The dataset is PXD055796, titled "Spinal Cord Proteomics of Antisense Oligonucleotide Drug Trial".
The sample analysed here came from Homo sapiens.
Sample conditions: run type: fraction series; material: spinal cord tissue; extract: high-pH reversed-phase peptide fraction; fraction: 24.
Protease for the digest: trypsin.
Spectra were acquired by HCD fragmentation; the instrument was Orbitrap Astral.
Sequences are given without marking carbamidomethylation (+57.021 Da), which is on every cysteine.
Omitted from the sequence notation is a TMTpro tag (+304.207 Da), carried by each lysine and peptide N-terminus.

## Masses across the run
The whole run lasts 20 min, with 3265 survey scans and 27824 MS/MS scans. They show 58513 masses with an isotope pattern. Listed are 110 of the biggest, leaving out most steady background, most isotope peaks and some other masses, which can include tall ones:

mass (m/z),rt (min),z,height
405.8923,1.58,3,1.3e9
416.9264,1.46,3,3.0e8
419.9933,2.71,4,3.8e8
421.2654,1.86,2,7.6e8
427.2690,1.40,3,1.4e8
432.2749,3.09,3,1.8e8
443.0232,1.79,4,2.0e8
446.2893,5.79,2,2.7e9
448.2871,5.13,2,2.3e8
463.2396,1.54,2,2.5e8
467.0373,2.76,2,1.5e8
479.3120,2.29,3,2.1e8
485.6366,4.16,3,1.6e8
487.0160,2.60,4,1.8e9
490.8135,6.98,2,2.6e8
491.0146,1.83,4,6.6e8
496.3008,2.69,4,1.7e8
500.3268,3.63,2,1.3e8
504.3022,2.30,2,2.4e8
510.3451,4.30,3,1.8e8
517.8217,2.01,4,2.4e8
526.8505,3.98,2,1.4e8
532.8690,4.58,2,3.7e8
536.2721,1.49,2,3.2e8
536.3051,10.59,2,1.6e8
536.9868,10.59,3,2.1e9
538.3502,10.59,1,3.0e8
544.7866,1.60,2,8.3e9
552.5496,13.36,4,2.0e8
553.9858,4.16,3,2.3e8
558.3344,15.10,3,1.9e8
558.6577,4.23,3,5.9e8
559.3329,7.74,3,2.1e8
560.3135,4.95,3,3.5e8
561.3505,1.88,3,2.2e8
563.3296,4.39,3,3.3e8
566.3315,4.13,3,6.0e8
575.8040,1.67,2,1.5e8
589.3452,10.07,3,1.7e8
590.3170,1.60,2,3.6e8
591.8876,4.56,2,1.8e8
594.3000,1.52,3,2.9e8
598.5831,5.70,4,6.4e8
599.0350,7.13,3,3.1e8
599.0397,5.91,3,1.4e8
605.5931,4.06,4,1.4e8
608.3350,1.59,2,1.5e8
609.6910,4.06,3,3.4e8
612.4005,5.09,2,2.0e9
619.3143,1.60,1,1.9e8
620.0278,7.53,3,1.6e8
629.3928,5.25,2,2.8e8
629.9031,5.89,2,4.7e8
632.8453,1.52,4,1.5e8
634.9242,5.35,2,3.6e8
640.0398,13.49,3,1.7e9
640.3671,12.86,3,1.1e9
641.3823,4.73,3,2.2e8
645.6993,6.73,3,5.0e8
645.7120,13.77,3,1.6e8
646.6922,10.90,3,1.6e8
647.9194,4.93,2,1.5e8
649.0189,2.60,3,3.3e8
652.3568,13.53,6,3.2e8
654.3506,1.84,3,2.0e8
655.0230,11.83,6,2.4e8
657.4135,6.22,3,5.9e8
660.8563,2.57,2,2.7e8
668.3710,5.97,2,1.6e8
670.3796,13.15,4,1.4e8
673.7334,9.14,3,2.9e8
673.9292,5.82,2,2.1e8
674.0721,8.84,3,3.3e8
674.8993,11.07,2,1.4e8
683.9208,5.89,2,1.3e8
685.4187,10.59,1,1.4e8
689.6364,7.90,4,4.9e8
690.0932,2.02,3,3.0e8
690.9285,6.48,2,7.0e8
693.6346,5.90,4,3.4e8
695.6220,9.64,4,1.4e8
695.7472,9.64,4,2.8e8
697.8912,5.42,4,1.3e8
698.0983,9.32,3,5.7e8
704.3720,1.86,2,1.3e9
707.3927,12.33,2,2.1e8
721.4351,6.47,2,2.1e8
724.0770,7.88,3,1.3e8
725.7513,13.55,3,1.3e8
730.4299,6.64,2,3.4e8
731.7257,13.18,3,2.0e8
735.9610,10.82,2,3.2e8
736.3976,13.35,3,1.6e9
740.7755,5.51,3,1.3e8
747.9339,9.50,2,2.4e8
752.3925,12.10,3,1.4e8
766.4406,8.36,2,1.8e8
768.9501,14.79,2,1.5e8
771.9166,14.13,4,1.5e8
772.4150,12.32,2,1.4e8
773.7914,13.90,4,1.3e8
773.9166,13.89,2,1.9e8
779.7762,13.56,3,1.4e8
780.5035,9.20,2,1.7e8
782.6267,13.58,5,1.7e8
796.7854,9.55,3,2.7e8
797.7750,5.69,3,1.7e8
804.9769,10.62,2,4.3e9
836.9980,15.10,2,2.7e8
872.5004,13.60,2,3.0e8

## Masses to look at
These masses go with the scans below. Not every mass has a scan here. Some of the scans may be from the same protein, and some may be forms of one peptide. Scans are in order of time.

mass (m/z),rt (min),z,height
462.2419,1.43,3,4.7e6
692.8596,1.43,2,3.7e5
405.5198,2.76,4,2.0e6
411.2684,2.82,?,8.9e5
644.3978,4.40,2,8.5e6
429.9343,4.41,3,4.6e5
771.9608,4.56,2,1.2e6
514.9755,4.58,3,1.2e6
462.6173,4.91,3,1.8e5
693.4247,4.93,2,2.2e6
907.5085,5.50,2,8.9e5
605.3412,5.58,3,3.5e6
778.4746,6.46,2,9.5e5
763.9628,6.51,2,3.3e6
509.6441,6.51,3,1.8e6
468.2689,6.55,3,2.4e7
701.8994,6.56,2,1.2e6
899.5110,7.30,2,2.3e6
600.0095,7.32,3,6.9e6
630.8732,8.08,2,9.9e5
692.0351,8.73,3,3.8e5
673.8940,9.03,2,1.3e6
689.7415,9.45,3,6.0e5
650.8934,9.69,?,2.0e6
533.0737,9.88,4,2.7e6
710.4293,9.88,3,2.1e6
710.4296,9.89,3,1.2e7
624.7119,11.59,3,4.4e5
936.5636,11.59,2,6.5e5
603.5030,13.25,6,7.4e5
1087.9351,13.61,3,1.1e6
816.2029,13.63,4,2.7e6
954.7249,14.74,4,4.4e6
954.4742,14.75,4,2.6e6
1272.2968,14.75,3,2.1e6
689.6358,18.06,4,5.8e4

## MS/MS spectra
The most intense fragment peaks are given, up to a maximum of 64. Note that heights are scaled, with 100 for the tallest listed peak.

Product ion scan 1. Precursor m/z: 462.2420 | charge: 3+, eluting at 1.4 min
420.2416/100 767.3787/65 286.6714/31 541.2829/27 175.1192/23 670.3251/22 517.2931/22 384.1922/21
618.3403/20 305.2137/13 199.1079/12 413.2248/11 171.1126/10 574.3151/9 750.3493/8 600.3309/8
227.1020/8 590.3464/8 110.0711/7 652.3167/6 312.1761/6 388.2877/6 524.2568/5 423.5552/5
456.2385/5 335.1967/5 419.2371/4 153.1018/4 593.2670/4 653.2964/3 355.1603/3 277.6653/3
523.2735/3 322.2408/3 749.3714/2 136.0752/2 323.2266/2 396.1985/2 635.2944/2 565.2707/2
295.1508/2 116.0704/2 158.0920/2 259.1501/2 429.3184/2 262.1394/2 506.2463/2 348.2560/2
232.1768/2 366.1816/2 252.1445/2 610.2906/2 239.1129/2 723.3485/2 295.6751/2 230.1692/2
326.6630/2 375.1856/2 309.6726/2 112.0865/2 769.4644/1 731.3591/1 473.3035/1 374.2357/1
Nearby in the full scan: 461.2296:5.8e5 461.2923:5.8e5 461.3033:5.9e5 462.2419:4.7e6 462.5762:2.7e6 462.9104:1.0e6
Match: DPTPEQTHR, probability 99%
Source protein: Alpha-2-antiplasmin (SERPINF2, P08697)
Marked peaks: 175.1192 -> y1+ +R; 312.1761 -> y2+ +H; 413.2248 -> y3+ +T; 541.2829 -> y4+ +Q; 670.3251 -> y5+ +E; 767.3787 -> y6+ +P; 384.1922 -> y6++; 420.2416 -> b1+ +D; 517.2931 -> b2+ +P; 618.3403 -> b3+ +T; 158.0920 -> y1-NH3+; 295.1508 -> y2-NH3+; 396.1985 -> y3-NH3+; 523.2735 -> y4-H2O+; 524.2568 -> y4-NH3+; 262.1394 -> y4-H2O++; 652.3167 -> y5-H2O+; 653.2964 -> y5-NH3+; 326.6630 -> y5-H2O++; 749.3714 -> y6-H2O+; 750.3493 -> y6-NH3+; 375.1856 -> y6-H2O++; 600.3309 -> b3-H2O+; 590.3464 -> a3+; 456.2385 -> parent-H2O+++; 171.1126 -> int(PT-CO); 199.1079 -> int(PT); 227.1020 -> int(PE); 239.1129 -> int(TH); 355.1603 -> int(PEQ); 593.2670 -> int(PEQTH); 110.0711 -> H immonium; 112.0865 -> R-NH3 immonium; 305.2137 -> whole tag

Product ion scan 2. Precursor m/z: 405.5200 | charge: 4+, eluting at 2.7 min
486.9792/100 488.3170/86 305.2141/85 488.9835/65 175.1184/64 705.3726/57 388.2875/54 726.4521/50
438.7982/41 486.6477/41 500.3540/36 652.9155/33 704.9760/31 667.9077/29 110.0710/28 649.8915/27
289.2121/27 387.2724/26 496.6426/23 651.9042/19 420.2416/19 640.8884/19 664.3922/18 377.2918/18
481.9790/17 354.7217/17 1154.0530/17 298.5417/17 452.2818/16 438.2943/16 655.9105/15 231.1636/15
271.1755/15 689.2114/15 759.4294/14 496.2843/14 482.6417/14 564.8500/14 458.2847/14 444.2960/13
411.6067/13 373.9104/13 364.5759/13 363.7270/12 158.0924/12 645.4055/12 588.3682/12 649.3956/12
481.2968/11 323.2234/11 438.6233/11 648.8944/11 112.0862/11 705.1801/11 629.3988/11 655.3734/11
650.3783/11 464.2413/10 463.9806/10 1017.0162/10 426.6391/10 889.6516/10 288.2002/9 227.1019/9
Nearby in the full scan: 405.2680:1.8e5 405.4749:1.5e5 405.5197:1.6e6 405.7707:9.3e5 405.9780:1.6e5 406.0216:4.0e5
Match: RKPELVLR, probability 99%
Source protein: Cytochrome P450 4F2 (CYP4F2, P78329) (or a close relative)
Marked peaks: 175.1184 -> y1+ +R; 288.2002 -> y2+ +L; 387.2724 -> y3+ +V; 500.3540 -> y4+ +L; 629.3988 -> y5+ +E; 726.4521 -> y6+ +P; 363.7270 -> y6++; 231.1636 -> b1++ +R; 298.5417 -> b2+++ +K; 373.9104 -> b4+++ +PE; 411.6067 -> b5+++ +L; 158.0924 -> y1-NH3+; 271.1755 -> y2-NH3+; 354.7217 -> y6-H2O++; 438.7982 -> b2-NH3++; 112.0862 -> R-NH3 immonium; 305.2141 -> whole tag

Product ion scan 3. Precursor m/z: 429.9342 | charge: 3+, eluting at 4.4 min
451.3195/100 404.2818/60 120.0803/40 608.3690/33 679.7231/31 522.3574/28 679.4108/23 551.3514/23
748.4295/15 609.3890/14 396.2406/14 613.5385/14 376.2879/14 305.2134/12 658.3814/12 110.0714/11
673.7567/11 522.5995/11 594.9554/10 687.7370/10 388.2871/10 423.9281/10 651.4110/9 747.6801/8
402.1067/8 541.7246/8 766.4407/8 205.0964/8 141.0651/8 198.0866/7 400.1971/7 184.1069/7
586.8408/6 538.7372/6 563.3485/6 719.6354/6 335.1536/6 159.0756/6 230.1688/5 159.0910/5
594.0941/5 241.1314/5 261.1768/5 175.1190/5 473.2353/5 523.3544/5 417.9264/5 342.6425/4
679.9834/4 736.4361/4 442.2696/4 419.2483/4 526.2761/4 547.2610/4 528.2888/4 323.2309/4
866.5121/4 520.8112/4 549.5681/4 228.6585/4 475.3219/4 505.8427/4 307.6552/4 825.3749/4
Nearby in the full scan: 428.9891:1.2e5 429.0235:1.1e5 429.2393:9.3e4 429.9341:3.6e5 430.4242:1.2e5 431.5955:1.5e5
Match: VFGASAK, probability 99%
Source protein: Glycogenin-1 (GYG1, P46976)
Marked peaks: 451.3195 -> y1+ +K; 522.3574 -> y2+ +A; 609.3890 -> y3+ +S; 404.2818 -> b1+ +V; 551.3514 -> b2+ +F; 608.3690 -> b3+ +G; 679.4108 -> b4+ +A; 766.4407 -> b5+ +S; 866.5121 -> y6-H2O+; 748.4295 -> b5-H2O+; 376.2879 -> a1+; 523.3544 -> a2+; 651.4110 -> a4+; 423.9281 -> parent-H2O+++; 141.0651 -> int(AS-H2O); 159.0756 -> int(AS); 205.0964 -> int(FG); 120.0803 -> F immonium; 305.2134 -> whole tag

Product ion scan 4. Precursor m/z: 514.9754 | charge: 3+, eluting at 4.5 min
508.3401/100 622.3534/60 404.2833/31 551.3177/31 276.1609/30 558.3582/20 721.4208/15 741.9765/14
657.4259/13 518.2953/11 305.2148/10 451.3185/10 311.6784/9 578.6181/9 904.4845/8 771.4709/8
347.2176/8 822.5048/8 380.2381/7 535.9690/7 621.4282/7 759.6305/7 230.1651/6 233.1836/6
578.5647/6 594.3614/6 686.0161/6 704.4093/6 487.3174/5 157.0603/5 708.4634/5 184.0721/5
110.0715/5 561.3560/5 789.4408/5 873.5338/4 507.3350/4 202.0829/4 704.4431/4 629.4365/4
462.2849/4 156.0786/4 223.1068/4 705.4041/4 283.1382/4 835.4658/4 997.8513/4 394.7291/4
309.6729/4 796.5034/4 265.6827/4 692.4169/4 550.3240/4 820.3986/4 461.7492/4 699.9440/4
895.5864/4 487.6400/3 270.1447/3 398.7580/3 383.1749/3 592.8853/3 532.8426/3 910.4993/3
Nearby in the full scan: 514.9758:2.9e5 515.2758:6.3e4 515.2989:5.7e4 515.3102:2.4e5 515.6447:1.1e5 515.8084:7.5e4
Match: VM[Oxidation]AVNSIGK, probability 99%
Source protein: Neuronal cell adhesion molecule (NRCAM, Q92823)
Marked peaks: 451.3185 -> y1+ +K; 508.3401 -> y2+ +G; 621.4282 -> y3+ +I; 708.4634 -> y4+ +S; 822.5048 -> y5+ +N; 404.2833 -> b1+ +V; 551.3177 -> b2+ +M[Oxidation]; 622.3534 -> b3+ +A; 721.4208 -> b4+ +V; 835.4658 -> b5+ +N; 487.3174 -> b2-CH4SO+; 558.3582 -> b3-CH4SO+; 657.4259 -> b4-CH4SO+; 771.4709 -> b5-CH4SO+; 904.4845 -> b6-H2O+; 594.3614 -> a3+; 184.0721 -> int(NS-H2O); 202.0829 -> int(NS); 305.2148 -> whole tag

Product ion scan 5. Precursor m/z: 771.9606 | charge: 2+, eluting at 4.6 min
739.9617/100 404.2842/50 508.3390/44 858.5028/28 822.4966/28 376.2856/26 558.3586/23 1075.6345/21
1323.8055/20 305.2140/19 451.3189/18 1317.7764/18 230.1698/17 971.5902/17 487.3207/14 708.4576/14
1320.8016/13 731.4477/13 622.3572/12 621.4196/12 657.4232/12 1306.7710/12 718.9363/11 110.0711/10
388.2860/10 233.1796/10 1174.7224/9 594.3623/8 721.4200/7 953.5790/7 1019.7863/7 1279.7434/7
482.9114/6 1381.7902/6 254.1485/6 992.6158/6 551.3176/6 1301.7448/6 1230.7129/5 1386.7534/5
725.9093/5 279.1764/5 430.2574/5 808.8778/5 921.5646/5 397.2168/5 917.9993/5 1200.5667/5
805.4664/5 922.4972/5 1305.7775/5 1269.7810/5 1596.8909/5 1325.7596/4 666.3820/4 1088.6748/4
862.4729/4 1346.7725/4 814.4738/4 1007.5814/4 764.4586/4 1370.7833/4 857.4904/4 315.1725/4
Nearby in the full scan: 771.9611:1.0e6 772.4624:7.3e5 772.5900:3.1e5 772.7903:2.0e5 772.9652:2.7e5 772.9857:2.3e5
The same neutral mass as scan 4, in a different charge state and at about the same time. Recurring here: scan 4's b2+, b3+, b4+, y1+, y2+, y3+, y4+ and y5+.
Match: VM[Oxidation]AVNSIGK, probability 99%
Source protein: Neuronal cell adhesion molecule (NRCAM, Q92823)
Marked peaks: 451.3189 -> y1+ +K; 508.3390 -> y2+ +G; 621.4196 -> y3+ +I; 708.4576 -> y4+ +S; 822.4966 -> y5+ +N; 921.5646 -> y6+ +V; 992.6158 -> y7+ +A; 404.2842 -> b1+ +V; 551.3176 -> b2+ +M[Oxidation]; 622.3572 -> b3+ +A; 721.4200 -> b4+ +V; 922.4972 -> b6+ +NS; 805.4664 -> y5-NH3+; 1075.6345 -> y8-CH4SO+; 487.3207 -> b2-CH4SO+; 558.3586 -> b3-CH4SO+; 657.4232 -> b4-CH4SO+; 858.5028 -> b6-CH4SO+; 376.2856 -> a1+; 594.3623 -> a3+; 739.9617 -> parent-CH4SO++; 305.2140 -> whole tag

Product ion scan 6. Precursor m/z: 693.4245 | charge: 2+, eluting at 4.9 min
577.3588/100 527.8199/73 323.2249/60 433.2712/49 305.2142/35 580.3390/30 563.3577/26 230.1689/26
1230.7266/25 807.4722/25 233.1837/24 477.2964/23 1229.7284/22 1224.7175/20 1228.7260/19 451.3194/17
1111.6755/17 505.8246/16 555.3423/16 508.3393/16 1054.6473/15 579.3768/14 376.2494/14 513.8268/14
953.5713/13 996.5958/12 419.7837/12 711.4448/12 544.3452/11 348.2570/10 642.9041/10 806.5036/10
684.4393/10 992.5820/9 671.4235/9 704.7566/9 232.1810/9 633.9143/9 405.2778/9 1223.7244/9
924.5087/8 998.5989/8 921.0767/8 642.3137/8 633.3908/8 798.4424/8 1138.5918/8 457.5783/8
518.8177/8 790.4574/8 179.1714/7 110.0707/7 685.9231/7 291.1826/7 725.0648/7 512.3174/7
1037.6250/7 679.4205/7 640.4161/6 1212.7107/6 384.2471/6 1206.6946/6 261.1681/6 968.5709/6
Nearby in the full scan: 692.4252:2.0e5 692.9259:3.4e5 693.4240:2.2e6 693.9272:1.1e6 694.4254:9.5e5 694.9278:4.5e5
Match: QFLNAGK, probability 98%
Source protein: Biliverdin reductase A (BLVRA, P53004)
Marked peaks: 451.3194 -> y1+ +K; 508.3393 -> y2+ +G; 579.3768 -> y3+ +A; 806.5036 -> y5+ +LN; 953.5713 -> y6+ +F; 433.2712 -> b1+ +Q; 580.3390 -> b2+ +F; 807.4722 -> b4+ +LN; 405.2778 -> a1+; 305.2142 -> whole tag

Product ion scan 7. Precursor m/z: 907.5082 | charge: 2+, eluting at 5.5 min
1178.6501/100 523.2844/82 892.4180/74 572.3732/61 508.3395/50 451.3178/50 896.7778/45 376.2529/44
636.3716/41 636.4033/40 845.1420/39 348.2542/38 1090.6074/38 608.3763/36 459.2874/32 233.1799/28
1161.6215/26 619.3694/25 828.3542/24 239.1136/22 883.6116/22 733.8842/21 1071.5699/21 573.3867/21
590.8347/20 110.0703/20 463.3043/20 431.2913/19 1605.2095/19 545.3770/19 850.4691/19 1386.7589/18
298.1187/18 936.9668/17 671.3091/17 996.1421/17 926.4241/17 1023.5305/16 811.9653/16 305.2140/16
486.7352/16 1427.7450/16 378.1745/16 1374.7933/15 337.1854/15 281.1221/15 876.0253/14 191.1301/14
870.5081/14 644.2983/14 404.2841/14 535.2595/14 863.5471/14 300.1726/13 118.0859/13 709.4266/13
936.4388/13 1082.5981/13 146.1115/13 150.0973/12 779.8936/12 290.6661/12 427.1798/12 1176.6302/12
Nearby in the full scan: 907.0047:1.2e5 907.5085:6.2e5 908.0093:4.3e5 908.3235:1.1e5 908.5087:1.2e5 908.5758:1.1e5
Match: AM[Oxidation]LPPNSFQGK, probability 99%
Source protein: 2,4-dienoyl-CoA reductase [(3E)-enoyl-CoA-producing], mitochondrial (DECR1, Q16698)
Marked peaks: 451.3178 -> y1+ +K; 508.3395 -> y2+ +G; 636.4033 -> y3+ +Q; 870.5081 -> y5+ +SF; 1178.6501 -> y8+ +PPN; 376.2529 -> b1+ +A; 523.2844 -> b2+ +M[Oxidation]; 636.3716 -> b3+ +L; 619.3694 -> y3-NH3+; 1161.6215 -> y8-NH3+; 459.2874 -> b2-CH4SO+; 572.3732 -> b3-CH4SO+; 348.2542 -> a1+; 608.3763 -> a3+; 305.2140 -> whole tag

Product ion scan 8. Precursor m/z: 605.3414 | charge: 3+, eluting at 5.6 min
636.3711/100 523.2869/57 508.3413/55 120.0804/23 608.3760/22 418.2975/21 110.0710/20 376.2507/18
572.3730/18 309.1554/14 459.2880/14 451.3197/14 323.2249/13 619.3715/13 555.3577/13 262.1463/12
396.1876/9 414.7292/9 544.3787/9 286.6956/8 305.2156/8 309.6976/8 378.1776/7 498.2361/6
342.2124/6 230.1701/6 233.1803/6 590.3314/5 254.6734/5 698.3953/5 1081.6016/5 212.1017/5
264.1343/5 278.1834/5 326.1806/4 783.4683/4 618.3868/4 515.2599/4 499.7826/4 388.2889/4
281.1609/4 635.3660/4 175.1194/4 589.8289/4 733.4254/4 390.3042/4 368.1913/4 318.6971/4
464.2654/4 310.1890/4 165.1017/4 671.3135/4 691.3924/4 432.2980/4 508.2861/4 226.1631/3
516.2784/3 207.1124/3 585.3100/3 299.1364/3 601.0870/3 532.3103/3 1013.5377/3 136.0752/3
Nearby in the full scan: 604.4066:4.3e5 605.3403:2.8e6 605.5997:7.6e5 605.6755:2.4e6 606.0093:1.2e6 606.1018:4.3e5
Same neutral mass as scan 7, at another charge and at about the same time. Recurring here: that scan's b1+, b2+, b3+, y1+ and y2+.
Match: AM[Oxidation]LPPNSFQGK, probability 99%
Source protein: 2,4-dienoyl-CoA reductase [(3E)-enoyl-CoA-producing], mitochondrial (DECR1, Q16698)
Marked peaks: 451.3197 -> y1+ +K; 226.1631 -> y1++; 508.3413 -> y2+ +G; 254.6734 -> y2++; 783.4683 -> y4+ +FQ; 1081.6016 -> y7+ +PNS; 589.8289 -> y8++ +P; 376.2507 -> b1+ +A; 523.2869 -> b2+ +M[Oxidation]; 636.3711 -> b3+ +L; 733.4254 -> b4+ +P; 618.3868 -> y3-H2O+; 619.3715 -> y3-NH3+; 310.1890 -> y3-NH3++; 459.2880 -> b2-CH4SO+; 572.3730 -> b3-CH4SO+; 1013.5377 -> b7-H2O+; 608.3760 -> a3+; 212.1017 -> int(PN); 299.1364 -> int(PNS); 309.1554 -> int(PPN); 396.1876 -> int(PPNS); 671.3135 -> int(PPNSFQ); 120.0804 -> F immonium; 305.2156 -> whole tag; 590.3314 -> y8++ iso1

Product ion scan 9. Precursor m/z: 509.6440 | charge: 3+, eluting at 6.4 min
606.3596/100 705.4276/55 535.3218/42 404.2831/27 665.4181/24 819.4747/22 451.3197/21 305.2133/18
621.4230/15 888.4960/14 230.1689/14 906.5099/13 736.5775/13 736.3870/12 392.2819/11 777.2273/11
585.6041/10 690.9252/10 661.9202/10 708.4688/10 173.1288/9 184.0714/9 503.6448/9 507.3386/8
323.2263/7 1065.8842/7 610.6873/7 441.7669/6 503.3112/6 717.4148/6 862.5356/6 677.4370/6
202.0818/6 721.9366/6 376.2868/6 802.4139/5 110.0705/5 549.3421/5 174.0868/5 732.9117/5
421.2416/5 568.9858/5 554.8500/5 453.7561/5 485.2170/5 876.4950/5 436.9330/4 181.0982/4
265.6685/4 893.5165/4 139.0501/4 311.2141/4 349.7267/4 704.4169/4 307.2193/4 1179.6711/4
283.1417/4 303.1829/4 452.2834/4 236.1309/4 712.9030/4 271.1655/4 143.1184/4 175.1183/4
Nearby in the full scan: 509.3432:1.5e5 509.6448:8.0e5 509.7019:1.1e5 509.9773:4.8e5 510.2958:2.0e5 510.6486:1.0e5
Against scan 4, the neutral mass is about 15.99 Da lighter. The peaks in common include that scan's b1+, y1+ and y3+. Shifted by that mass: scan 4's b2+ to 535.3218, b3+ to 606.3596, b4+ to 705.4276, b5+ to 819.4747.
Match: VMAVNSIGK, probability 99%
Source protein: Neuronal cell adhesion molecule (NRCAM, Q92823)
Marked peaks: 451.3197 -> y1+ +K; 621.4230 -> y3+ +IG; 311.2141 -> y3++; 404.2831 -> b1+ +V; 535.3218 -> b2+ +M; 606.3596 -> b3+ +A; 705.4276 -> b4+ +V; 819.4747 -> b5+ +N; 906.5099 -> b6+ +S; 452.2834 -> y6-H2O++; 888.4960 -> b6-H2O+; 376.2868 -> a1+; 677.4370 -> a4+; 503.6448 -> parent-H2O+++; 174.0868 -> int(NS-CO); 184.0714 -> int(NS-H2O); 202.0818 -> int(NS); 305.2133 -> whole tag

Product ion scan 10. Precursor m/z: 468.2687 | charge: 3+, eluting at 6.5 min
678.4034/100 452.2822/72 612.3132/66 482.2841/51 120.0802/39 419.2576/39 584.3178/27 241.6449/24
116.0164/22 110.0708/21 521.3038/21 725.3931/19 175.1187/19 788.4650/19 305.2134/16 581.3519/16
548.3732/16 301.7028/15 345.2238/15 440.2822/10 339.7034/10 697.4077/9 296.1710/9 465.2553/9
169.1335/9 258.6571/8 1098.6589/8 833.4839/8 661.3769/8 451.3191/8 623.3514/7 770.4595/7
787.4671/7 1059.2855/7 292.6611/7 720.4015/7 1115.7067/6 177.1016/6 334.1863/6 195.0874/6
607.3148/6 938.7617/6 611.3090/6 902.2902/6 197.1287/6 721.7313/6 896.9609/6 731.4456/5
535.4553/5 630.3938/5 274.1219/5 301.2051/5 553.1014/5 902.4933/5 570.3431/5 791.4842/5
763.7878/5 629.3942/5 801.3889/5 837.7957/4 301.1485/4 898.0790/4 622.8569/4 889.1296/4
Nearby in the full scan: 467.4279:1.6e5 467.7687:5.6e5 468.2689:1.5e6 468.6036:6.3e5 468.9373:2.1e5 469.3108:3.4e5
Match: FCIPVHGIR, probability 99%
Source protein: Inositol monophosphatase 1 (IMPA1, P29218)
Marked peaks: 175.1187 -> y1+ +R; 345.2238 -> y3+ +GI; 482.2841 -> y4+ +H; 241.6449 -> y4++; 581.3519 -> y5+ +V; 678.4034 -> y6+ +P; 339.7034 -> y6++; 791.4842 -> y7+ +I; 452.2822 -> b1+ +F; 612.3132 -> b2+ +C; 725.3931 -> b3+ +I; 465.2553 -> y4-NH3+; 661.3769 -> y6-NH3+; 584.3178 -> a2+; 697.4077 -> a3+; 169.1335 -> int(PV-CO); 195.0874 -> int(HG); 197.1287 -> int(PV); 274.1219 -> int(CI); 334.1863 -> int(PVH); 110.0708 -> H immonium; 120.0802 -> F immonium; 305.2134 -> whole tag

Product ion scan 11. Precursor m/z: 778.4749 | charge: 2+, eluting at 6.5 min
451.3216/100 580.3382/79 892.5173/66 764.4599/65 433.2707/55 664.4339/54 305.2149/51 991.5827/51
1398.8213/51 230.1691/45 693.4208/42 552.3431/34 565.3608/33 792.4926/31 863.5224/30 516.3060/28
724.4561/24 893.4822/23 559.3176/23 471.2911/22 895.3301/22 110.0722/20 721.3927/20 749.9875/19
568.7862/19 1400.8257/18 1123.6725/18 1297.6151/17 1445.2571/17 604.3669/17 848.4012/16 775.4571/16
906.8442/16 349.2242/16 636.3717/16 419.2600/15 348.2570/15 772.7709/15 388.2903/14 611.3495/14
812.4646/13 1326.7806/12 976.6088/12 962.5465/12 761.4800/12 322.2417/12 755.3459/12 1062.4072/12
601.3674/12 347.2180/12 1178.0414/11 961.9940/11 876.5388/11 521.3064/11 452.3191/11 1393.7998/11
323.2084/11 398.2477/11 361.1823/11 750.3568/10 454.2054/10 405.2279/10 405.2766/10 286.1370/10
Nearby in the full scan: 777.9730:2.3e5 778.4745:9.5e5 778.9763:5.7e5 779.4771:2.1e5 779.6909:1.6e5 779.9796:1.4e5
Match: QFLAQVNK, probability 99%
Source protein: 2'-5'-oligoadenylate synthase 3 (OAS3, Q9Y6K5)
Marked peaks: 451.3216 -> y1+ +K; 565.3608 -> y2+ +N; 664.4339 -> y3+ +V; 792.4926 -> y4+ +Q; 863.5224 -> y5+ +A; 976.6088 -> y6+ +L; 1123.6725 -> y7+ +F; 433.2707 -> b1+ +Q; 580.3382 -> b2+ +F; 693.4208 -> b3+ +L; 764.4599 -> b4+ +A; 892.5173 -> b5+ +Q; 991.5827 -> b6+ +V; 775.4571 -> y4-NH3+; 405.2766 -> a1+; 552.3431 -> a2+; 305.2149 -> whole tag

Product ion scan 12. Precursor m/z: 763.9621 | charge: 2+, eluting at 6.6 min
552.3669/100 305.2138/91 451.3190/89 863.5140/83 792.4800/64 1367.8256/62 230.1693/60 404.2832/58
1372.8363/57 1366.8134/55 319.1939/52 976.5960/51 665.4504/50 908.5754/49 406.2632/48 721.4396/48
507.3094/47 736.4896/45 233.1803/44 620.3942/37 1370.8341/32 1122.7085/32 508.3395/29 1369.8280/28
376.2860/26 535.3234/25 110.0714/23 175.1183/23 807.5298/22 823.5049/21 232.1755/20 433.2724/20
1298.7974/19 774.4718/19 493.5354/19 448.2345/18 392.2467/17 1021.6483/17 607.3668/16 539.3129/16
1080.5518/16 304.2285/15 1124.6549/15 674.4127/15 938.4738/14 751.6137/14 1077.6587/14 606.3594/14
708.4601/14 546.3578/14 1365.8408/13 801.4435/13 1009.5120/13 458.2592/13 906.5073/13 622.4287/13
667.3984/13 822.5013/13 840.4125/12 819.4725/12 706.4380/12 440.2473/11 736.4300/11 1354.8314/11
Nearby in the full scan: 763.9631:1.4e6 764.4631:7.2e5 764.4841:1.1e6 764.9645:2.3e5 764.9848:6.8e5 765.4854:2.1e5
Same neutral mass as scan 9, at another charge and at about the same time. The peaks in common include that scan's b1+, b2+, b3+, b5+, b6+ and y1+.
Match: VMAVNSIGK, probability 99%
Source protein: Neuronal cell adhesion molecule (NRCAM, Q92823)
Marked peaks: 451.3190 -> y1+ +K; 508.3395 -> y2+ +G; 708.4601 -> y4+ +SI; 822.5013 -> y5+ +N; 404.2832 -> b1+ +V; 535.3234 -> b2+ +M; 606.3594 -> b3+ +A; 819.4725 -> b5+ +VN; 906.5073 -> b6+ +S; 376.2860 -> a1+; 305.2138 -> whole tag

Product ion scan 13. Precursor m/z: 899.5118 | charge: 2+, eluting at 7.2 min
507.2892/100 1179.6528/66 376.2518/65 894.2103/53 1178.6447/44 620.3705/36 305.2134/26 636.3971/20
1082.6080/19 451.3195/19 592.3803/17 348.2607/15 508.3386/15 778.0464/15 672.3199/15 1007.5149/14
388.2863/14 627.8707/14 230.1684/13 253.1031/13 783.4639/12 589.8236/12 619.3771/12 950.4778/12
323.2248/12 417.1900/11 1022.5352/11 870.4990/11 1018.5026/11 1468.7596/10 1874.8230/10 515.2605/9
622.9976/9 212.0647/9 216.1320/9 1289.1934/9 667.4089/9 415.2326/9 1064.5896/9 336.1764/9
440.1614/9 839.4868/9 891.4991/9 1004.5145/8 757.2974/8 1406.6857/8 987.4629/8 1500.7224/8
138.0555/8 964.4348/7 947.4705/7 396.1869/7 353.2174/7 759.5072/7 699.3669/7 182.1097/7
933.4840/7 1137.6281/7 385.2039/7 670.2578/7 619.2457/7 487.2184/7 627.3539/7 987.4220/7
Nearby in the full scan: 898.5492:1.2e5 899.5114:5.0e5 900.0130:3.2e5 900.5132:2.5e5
Compared with scan 7, this peptide measures about 15.99 Da lighter. Shared peaks include scan 7's b1+, y1+, y2+, y3+, y5+ and y8+. Shifted by that mass: that scan's b2+ to 507.2892, b3+ to 620.3705.
Match: AMLPPNSFQGK, probability 99%
Source protein: 2,4-dienoyl-CoA reductase [(3E)-enoyl-CoA-producing], mitochondrial (DECR1, Q16698)
Marked peaks: 451.3195 -> y1+ +K; 508.3386 -> y2+ +G; 636.3971 -> y3+ +Q; 783.4639 -> y4+ +F; 870.4990 -> y5+ +S; 1178.6447 -> y8+ +PPN; 589.8236 -> y8++; 376.2518 -> b1+ +A; 507.2892 -> b2+ +M; 620.3705 -> b3+ +L; 619.3771 -> y3-NH3+; 592.3803 -> a3+; 396.1869 -> int(PPNS); 305.2134 -> whole tag

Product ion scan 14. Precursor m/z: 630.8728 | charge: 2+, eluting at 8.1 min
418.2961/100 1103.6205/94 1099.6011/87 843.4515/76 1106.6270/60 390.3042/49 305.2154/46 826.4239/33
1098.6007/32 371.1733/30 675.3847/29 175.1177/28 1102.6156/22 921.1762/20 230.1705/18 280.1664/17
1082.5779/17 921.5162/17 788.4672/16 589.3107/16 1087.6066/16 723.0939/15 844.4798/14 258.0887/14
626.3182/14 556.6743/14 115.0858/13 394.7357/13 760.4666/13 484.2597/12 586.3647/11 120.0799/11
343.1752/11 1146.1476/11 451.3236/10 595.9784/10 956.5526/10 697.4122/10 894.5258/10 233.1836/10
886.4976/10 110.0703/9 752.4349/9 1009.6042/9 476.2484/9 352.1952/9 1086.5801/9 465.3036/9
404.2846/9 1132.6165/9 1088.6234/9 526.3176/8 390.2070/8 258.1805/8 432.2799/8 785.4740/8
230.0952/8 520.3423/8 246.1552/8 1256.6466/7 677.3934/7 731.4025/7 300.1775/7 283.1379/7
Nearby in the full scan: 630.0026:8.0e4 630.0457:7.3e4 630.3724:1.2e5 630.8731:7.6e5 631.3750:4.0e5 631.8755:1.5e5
Match: LPCILNAR, probability 98%
Source protein: L-lactate dehydrogenase B chain (LDHB, P07195)
Marked peaks: 175.1177 -> y1+ +R; 246.1552 -> y2+ +A; 586.3647 -> y5+ +ILN; 843.4515 -> y7+ +PC; 418.2961 -> b1+ +L; 675.3847 -> b3+ +PC; 788.4672 -> b4+ +I; 343.1752 -> y3-NH3+; 826.4239 -> y7-NH3+; 390.3042 -> a1+; 760.4666 -> a4+; 371.1733 -> int(PCI); 484.2597 -> int(PCIL); 305.2154 -> whole tag

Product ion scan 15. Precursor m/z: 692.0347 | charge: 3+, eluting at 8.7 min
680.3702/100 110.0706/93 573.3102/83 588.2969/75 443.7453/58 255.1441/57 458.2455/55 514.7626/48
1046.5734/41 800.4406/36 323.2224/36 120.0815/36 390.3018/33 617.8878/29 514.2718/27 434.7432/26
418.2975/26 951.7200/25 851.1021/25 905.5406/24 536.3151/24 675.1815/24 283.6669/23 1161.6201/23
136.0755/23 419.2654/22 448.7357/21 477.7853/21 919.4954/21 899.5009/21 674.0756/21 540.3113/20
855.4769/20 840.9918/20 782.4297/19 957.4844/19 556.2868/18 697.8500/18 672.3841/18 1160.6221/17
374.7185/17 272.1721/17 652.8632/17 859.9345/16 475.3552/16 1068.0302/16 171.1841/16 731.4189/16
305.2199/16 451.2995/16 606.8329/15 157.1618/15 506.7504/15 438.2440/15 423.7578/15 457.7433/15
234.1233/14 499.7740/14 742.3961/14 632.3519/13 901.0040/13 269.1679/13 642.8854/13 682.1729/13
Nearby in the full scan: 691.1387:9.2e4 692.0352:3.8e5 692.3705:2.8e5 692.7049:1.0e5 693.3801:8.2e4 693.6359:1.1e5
Match: NFGGPHNFVQVPGFPR, probability 99%
Source protein: Contactin-associated protein 1 (CNTNAP1, P78357)
Marked peaks: 272.1721 -> y2+ +PR; 573.3102 -> y5+ +PGF; 672.3841 -> y6+ +V; 800.4406 -> y7+ +Q; 899.5009 -> y8+ +V; 1046.5734 -> y9+ +F; 1160.6221 -> y10+ +N; 419.2654 -> b1+ +N; 680.3702 -> b4+ +FGG; 457.7433 -> b6++ +PH; 514.7626 -> b7++ +N; 588.2969 -> b8++ +F; 255.1441 -> y2-NH3+; 556.2868 -> y5-NH3+; 448.7357 -> b6-H2O++; 742.3961 -> b11-H2O++; 110.0706 -> H immonium; 120.0815 -> F immonium; 1161.6201 -> y10+ iso1

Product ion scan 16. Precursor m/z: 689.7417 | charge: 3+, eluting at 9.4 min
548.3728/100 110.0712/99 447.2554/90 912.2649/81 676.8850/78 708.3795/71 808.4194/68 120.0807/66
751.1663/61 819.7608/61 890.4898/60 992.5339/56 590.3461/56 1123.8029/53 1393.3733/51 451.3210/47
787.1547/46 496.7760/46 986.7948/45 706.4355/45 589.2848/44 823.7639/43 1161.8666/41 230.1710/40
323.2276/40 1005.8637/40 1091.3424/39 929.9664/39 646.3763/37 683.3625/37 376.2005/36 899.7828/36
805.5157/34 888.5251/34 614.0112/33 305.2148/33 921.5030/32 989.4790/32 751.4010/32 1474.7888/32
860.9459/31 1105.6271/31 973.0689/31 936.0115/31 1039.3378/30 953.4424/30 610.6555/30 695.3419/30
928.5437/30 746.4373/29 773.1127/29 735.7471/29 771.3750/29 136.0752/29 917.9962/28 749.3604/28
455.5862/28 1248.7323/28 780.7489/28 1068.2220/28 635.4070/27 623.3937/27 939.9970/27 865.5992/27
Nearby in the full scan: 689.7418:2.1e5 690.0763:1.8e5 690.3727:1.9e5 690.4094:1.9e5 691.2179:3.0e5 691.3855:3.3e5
Match: LADM[Oxidation]GIAIRVASPK with an M+1 precursor, probability 90%
Source protein: RNA-splicing ligase RtcB homolog (RTCB, Q9Y3I0)
Marked peaks: 451.3210 -> y1+ +K; 548.3728 -> y2+ +P; 635.4070 -> y3+ +S; 706.4355 -> y4+ +A; 805.5157 -> y5+ +V; 751.4010 -> b4+; 808.4194 -> b5+ +G; 921.5030 -> b6+ +I; 992.5339 -> b7+ +A; 1105.6271 -> b8+ +I; 928.5437 -> b7-CH4SO+; 305.2148 -> whole tag

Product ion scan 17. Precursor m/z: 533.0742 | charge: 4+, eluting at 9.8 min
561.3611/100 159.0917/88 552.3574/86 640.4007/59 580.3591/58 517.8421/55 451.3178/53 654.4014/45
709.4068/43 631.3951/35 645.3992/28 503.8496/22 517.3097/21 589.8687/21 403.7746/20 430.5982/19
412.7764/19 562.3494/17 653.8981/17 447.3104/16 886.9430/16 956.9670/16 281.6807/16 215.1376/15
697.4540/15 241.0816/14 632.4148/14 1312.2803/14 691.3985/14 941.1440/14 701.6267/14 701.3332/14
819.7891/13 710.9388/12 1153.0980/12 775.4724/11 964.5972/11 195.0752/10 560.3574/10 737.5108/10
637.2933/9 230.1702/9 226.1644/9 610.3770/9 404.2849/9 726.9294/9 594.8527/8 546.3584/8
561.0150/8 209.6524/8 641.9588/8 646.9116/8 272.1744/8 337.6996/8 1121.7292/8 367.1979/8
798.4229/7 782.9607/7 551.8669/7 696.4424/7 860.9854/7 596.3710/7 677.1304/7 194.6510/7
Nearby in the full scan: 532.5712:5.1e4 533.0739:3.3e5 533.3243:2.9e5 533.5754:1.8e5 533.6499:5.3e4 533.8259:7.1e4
Match: KSPLSWIEEK, probability 99%
Source protein: Biliverdin reductase A (BLVRA, P53004)
Marked peaks: 451.3178 -> y1+ +K; 226.1644 -> y1++; 580.3591 -> y2+ +E; 709.4068 -> y3+ +E; 737.5108 -> b1+ +K; 412.7764 -> b2++ +S; 517.8421 -> b4++ +PL; 1121.7292 -> b5+ +S; 561.3611 -> b5++; 654.4014 -> b6++ +W; 710.9388 -> b7++ +I; 775.4724 -> b8++ +E; 562.3494 -> y2-H2O+; 281.6807 -> y2-H2O++; 691.3985 -> y3-H2O+; 403.7746 -> b2-H2O++; 552.3574 -> b5-H2O++; 645.3992 -> b6-H2O++; 159.0917 -> W immonium

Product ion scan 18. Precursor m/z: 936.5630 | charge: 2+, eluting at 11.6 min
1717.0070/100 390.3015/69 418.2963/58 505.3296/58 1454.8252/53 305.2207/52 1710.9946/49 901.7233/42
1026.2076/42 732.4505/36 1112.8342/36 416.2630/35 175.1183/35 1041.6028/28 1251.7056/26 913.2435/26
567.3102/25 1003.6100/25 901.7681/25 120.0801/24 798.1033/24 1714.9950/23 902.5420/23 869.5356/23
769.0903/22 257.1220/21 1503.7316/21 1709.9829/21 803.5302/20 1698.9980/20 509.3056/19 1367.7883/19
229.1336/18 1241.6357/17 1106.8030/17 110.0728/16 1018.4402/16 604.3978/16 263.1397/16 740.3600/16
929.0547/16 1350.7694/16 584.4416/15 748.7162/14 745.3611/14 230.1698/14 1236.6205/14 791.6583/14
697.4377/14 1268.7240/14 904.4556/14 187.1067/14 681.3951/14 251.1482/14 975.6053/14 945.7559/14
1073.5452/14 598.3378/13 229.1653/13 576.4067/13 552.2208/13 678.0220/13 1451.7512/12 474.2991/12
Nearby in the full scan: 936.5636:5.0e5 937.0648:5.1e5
Match: ISVQVATPALNLSVR, probability 99%
Source protein: Autophagy-related protein 2 homolog B (ATG2B, Q96BY7)
Marked peaks: 175.1183 -> y1+ +R; 474.2991 -> y4+ +LSV; 1041.6028 -> y10+; 1268.7240 -> y12+ +QV; 1367.7883 -> y13+ +V; 1454.8252 -> y14+ +S; 418.2963 -> b1+ +I; 505.3296 -> b2+ +S; 604.3978 -> b3+ +V; 732.4505 -> b4+ +Q; 1003.6100 -> b7+ +VAT; 1251.7056 -> y12-NH3+; 1350.7694 -> y13-NH3+; 390.3015 -> a1+; 576.4067 -> a3+; 975.6053 -> a7+; 509.3056 -> int(PALNL)

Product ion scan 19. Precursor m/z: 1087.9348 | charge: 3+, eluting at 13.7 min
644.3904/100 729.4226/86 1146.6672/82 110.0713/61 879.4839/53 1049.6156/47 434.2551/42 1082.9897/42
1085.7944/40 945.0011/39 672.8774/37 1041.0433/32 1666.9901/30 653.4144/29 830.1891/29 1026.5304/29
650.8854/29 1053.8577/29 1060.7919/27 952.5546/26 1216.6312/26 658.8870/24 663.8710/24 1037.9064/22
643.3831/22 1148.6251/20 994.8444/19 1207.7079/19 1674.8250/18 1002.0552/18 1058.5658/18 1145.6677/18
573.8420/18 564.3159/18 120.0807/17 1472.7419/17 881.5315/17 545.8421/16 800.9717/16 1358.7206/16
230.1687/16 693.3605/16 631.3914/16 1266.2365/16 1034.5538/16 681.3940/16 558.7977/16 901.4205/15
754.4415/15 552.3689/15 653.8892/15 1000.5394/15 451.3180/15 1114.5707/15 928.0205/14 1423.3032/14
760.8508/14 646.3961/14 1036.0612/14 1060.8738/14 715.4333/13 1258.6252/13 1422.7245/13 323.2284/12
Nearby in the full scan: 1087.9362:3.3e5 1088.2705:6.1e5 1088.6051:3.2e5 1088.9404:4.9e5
Match: EPLPPIQQHIWNMLNPPAEVTTK, probability 99%
Source protein: X-ray repair cross-complementing protein 5 (XRCC5, P13010)
Marked peaks: 451.3180 -> y1+ +K; 552.3689 -> y2+ +T; 653.4144 -> y3+ +T; 881.5315 -> y5+ +EV; 952.5546 -> y6+ +A; 1049.6156 -> y7+ +P; 1146.6672 -> y8+ +P; 573.8420 -> y8++; 434.2551 -> b1+ +E; 644.3904 -> b3+ +PL; 1207.7079 -> b8+; 672.8774 -> b9++ +H; 729.4226 -> b10++ +I; 879.4839 -> b12++ +WN; 945.0011 -> b13++ +M; 1058.5658 -> b15++ +LN; 663.8710 -> b9-H2O++; 564.3159 -> int(PPIQQ); 110.0713 -> H immonium

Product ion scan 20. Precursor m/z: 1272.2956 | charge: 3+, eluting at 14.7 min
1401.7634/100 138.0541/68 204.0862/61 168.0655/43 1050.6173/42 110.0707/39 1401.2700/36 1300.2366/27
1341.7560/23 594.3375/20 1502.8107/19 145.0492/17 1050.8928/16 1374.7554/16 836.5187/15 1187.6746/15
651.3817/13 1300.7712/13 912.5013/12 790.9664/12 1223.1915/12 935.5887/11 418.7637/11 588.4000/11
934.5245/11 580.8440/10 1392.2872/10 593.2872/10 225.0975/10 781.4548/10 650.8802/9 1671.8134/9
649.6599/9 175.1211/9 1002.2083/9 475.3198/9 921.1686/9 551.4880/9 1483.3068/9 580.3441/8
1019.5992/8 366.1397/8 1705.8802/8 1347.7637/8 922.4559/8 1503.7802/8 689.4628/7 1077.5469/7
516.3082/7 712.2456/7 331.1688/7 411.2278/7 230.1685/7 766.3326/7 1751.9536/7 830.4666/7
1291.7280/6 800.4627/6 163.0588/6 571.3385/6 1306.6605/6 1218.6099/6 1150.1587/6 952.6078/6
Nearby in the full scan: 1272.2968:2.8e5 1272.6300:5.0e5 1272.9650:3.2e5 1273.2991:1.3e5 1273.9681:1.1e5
Match: GLLTFVDHLPVTQVVIGDTN[Glycan:HexNAc2Hex5]R, probability 90%
Source protein: Contactin-associated protein 1 (CNTNAP1, P78357)
Marked peaks: 175.1211 -> y1+ +R; 475.3198 -> b2+ +GL; 588.4000 -> b3+ +L; 689.4628 -> b4+ +T; 836.5187 -> b5+ +F; 935.5887 -> b6+ +V; 1050.6173 -> b7+ +D; 1187.6746 -> b8+ +H; 594.3375 -> b8++; 1300.7712 -> b9+ +L; 650.8802 -> b9++; 138.0541 -> HexNAc fragment oxonium; 168.0655 -> HexNAc-2H2O oxonium; 204.0862 -> HexNAc oxonium; 366.1397 -> HexHexNAc oxonium; 934.5245 -> Y1+++; 1002.2083 -> Y2+++; 1401.2700 -> Y1++; 1502.8107 -> Y2++; 110.0707 -> H immonium; 651.3817 -> b9++ iso1; 1401.7634 -> Y1++ iso1

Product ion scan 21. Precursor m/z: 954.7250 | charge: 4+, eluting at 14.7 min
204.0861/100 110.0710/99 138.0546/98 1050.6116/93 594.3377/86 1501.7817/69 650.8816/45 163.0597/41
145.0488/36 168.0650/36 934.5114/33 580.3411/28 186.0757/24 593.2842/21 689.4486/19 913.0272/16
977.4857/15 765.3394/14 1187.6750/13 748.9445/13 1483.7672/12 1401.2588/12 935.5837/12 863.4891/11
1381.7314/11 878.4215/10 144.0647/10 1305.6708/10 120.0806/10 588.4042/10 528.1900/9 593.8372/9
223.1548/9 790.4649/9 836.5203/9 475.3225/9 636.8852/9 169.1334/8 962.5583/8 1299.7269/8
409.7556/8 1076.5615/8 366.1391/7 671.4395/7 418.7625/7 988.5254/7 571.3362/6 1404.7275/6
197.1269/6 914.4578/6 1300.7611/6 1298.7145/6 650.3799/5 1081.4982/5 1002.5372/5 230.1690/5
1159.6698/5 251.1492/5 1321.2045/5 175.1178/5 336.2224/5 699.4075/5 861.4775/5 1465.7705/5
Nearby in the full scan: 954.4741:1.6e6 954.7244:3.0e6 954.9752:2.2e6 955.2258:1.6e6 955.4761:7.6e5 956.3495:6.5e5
Match: GLLTFVDHLPVTQVVIGDTN[Glycan:HexNAc2Hex5]R with an M+1 precursor, probability 90%
Source protein: Contactin-associated protein 1 (CNTNAP1, P78357)
Marked peaks: 175.1178 -> y1+ +R; 1298.7145 -> y12+; 475.3225 -> b2+ +GL; 588.4042 -> b3+ +L; 689.4486 -> b4+ +T; 836.5203 -> b5+ +F; 935.5837 -> b6+ +V; 1050.6116 -> b7+ +D; 1187.6750 -> b8+ +H; 594.3377 -> b8++; 1300.7611 -> b9+ +L; 650.8816 -> b9++; 699.4075 -> b10++ +P; 748.9445 -> b11++ +V; 863.4891 -> b13++ +TQ; 913.0272 -> b14++ +V; 962.5583 -> b15++ +V; 671.4395 -> b4-H2O+; 790.4649 -> b12-H2O++; 1159.6698 -> a8+; 138.0546 -> HexNAc fragment oxonium; 144.0647 -> HexNAc fragment oxonium; 168.0650 -> HexNAc-2H2O oxonium; 186.0757 -> HexNAc-H2O oxonium; 204.0861 -> HexNAc oxonium; 366.1391 -> HexHexNAc oxonium; 528.1900 -> Hex2HexNAc oxonium; 650.3799 -> Y0++++; 934.5114 -> Y1+++; 1299.7269 -> Y0++; 1401.2588 -> Y1++; 169.1334 -> int(PV-CO); 197.1269 -> int(PV); 223.1548 -> int(HL-CO); 251.1492 -> int(HL); 110.0710 -> H immonium; 120.0806 -> F immonium

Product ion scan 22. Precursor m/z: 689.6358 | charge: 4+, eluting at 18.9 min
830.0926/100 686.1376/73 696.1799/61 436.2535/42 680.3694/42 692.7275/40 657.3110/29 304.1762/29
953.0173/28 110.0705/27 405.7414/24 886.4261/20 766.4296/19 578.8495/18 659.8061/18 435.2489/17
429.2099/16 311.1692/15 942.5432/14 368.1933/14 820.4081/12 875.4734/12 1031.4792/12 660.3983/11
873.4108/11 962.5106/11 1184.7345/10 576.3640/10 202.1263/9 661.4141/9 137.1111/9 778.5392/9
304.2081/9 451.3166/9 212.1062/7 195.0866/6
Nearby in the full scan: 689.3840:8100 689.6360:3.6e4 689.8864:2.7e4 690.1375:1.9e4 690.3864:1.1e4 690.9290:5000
Match: unidentified

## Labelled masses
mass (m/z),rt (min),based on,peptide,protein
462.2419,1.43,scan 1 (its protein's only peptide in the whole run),DPTPEQTHR,SERPINF2 (rests on one peptide)
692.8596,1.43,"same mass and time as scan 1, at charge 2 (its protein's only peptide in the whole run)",DPTPEQTHR,SERPINF2 (rests on one peptide)
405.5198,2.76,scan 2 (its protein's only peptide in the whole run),RKPELVLR,CYP4F2 (or a close relative) (rests on one peptide)
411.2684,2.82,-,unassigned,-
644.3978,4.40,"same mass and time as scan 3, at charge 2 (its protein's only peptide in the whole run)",VFGASAK,GYG1 (rests on one peptide)
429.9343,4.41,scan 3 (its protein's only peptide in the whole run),VFGASAK,GYG1 (rests on one peptide)
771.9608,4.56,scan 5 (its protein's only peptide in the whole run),VM[Oxidation]AVNSIGK,NRCAM (rests on one peptide)
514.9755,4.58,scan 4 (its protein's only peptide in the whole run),VM[Oxidation]AVNSIGK,NRCAM (rests on one peptide)
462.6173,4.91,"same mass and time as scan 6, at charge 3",QFLNAGK,BLVRA
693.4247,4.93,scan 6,QFLNAGK,BLVRA
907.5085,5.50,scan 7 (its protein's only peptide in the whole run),AM[Oxidation]LPPNSFQGK,DECR1 (rests on one peptide)
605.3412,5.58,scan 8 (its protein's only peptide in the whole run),AM[Oxidation]LPPNSFQGK,DECR1 (rests on one peptide)
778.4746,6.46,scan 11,QFLAQVNK,OAS3
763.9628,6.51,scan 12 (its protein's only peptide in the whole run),VMAVNSIGK,NRCAM (rests on one peptide)
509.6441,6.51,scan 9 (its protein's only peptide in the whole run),VMAVNSIGK,NRCAM (rests on one peptide)
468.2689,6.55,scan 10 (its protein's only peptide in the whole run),FCIPVHGIR,IMPA1 (rests on one peptide)
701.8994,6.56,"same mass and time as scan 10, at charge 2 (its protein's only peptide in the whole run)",FCIPVHGIR,IMPA1 (rests on one peptide)
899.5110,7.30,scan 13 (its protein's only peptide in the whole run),AMLPPNSFQGK,DECR1 (rests on one peptide)
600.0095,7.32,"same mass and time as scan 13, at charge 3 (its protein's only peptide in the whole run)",AMLPPNSFQGK,DECR1 (rests on one peptide)
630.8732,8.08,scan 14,LPCILNAR,LDHB
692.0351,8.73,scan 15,NFGGPHNFVQVPGFPR,CNTNAP1
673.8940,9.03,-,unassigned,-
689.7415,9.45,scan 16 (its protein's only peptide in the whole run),LADM[Oxidation]GIAIRVASPK with an M+1 precursor,RTCB (rests on one peptide)
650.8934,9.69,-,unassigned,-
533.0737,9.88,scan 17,KSPLSWIEEK,BLVRA
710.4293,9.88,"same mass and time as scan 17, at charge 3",KSPLSWIEEK,BLVRA
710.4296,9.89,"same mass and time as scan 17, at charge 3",KSPLSWIEEK,BLVRA
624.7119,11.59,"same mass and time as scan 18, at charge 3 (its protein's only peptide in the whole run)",ISVQVATPALNLSVR,ATG2B (rests on one peptide)
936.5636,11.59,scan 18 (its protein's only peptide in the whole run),ISVQVATPALNLSVR,ATG2B (rests on one peptide)
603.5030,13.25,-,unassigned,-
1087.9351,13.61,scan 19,EPLPPIQQHIWNMLNPPAEVTTK,XRCC5
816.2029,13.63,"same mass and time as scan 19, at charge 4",EPLPPIQQHIWNMLNPPAEVTTK,XRCC5
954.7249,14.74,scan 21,GLLTFVDHLPVTQVVIGDTN[Glycan:HexNAc2Hex5]R with an M+1 precursor,CNTNAP1
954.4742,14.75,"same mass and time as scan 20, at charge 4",GLLTFVDHLPVTQVVIGDTN[Glycan:HexNAc2Hex5]R,CNTNAP1
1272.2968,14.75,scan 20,GLLTFVDHLPVTQVVIGDTN[Glycan:HexNAc2Hex5]R,CNTNAP1
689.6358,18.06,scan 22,unassigned,-

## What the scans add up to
- Scans 6 and 17: 2 peptides of Biliverdin reductase A (BLVRA, P53004). These scans cover residues 86-92 and 210-219 of its 296 residues.
- Scans 15, 20 and 21: 2 peptides of Contactin-associated protein 1 (CNTNAP1, P78357). These scans cover residues 364-379 and 744-764 of its 1384 residues.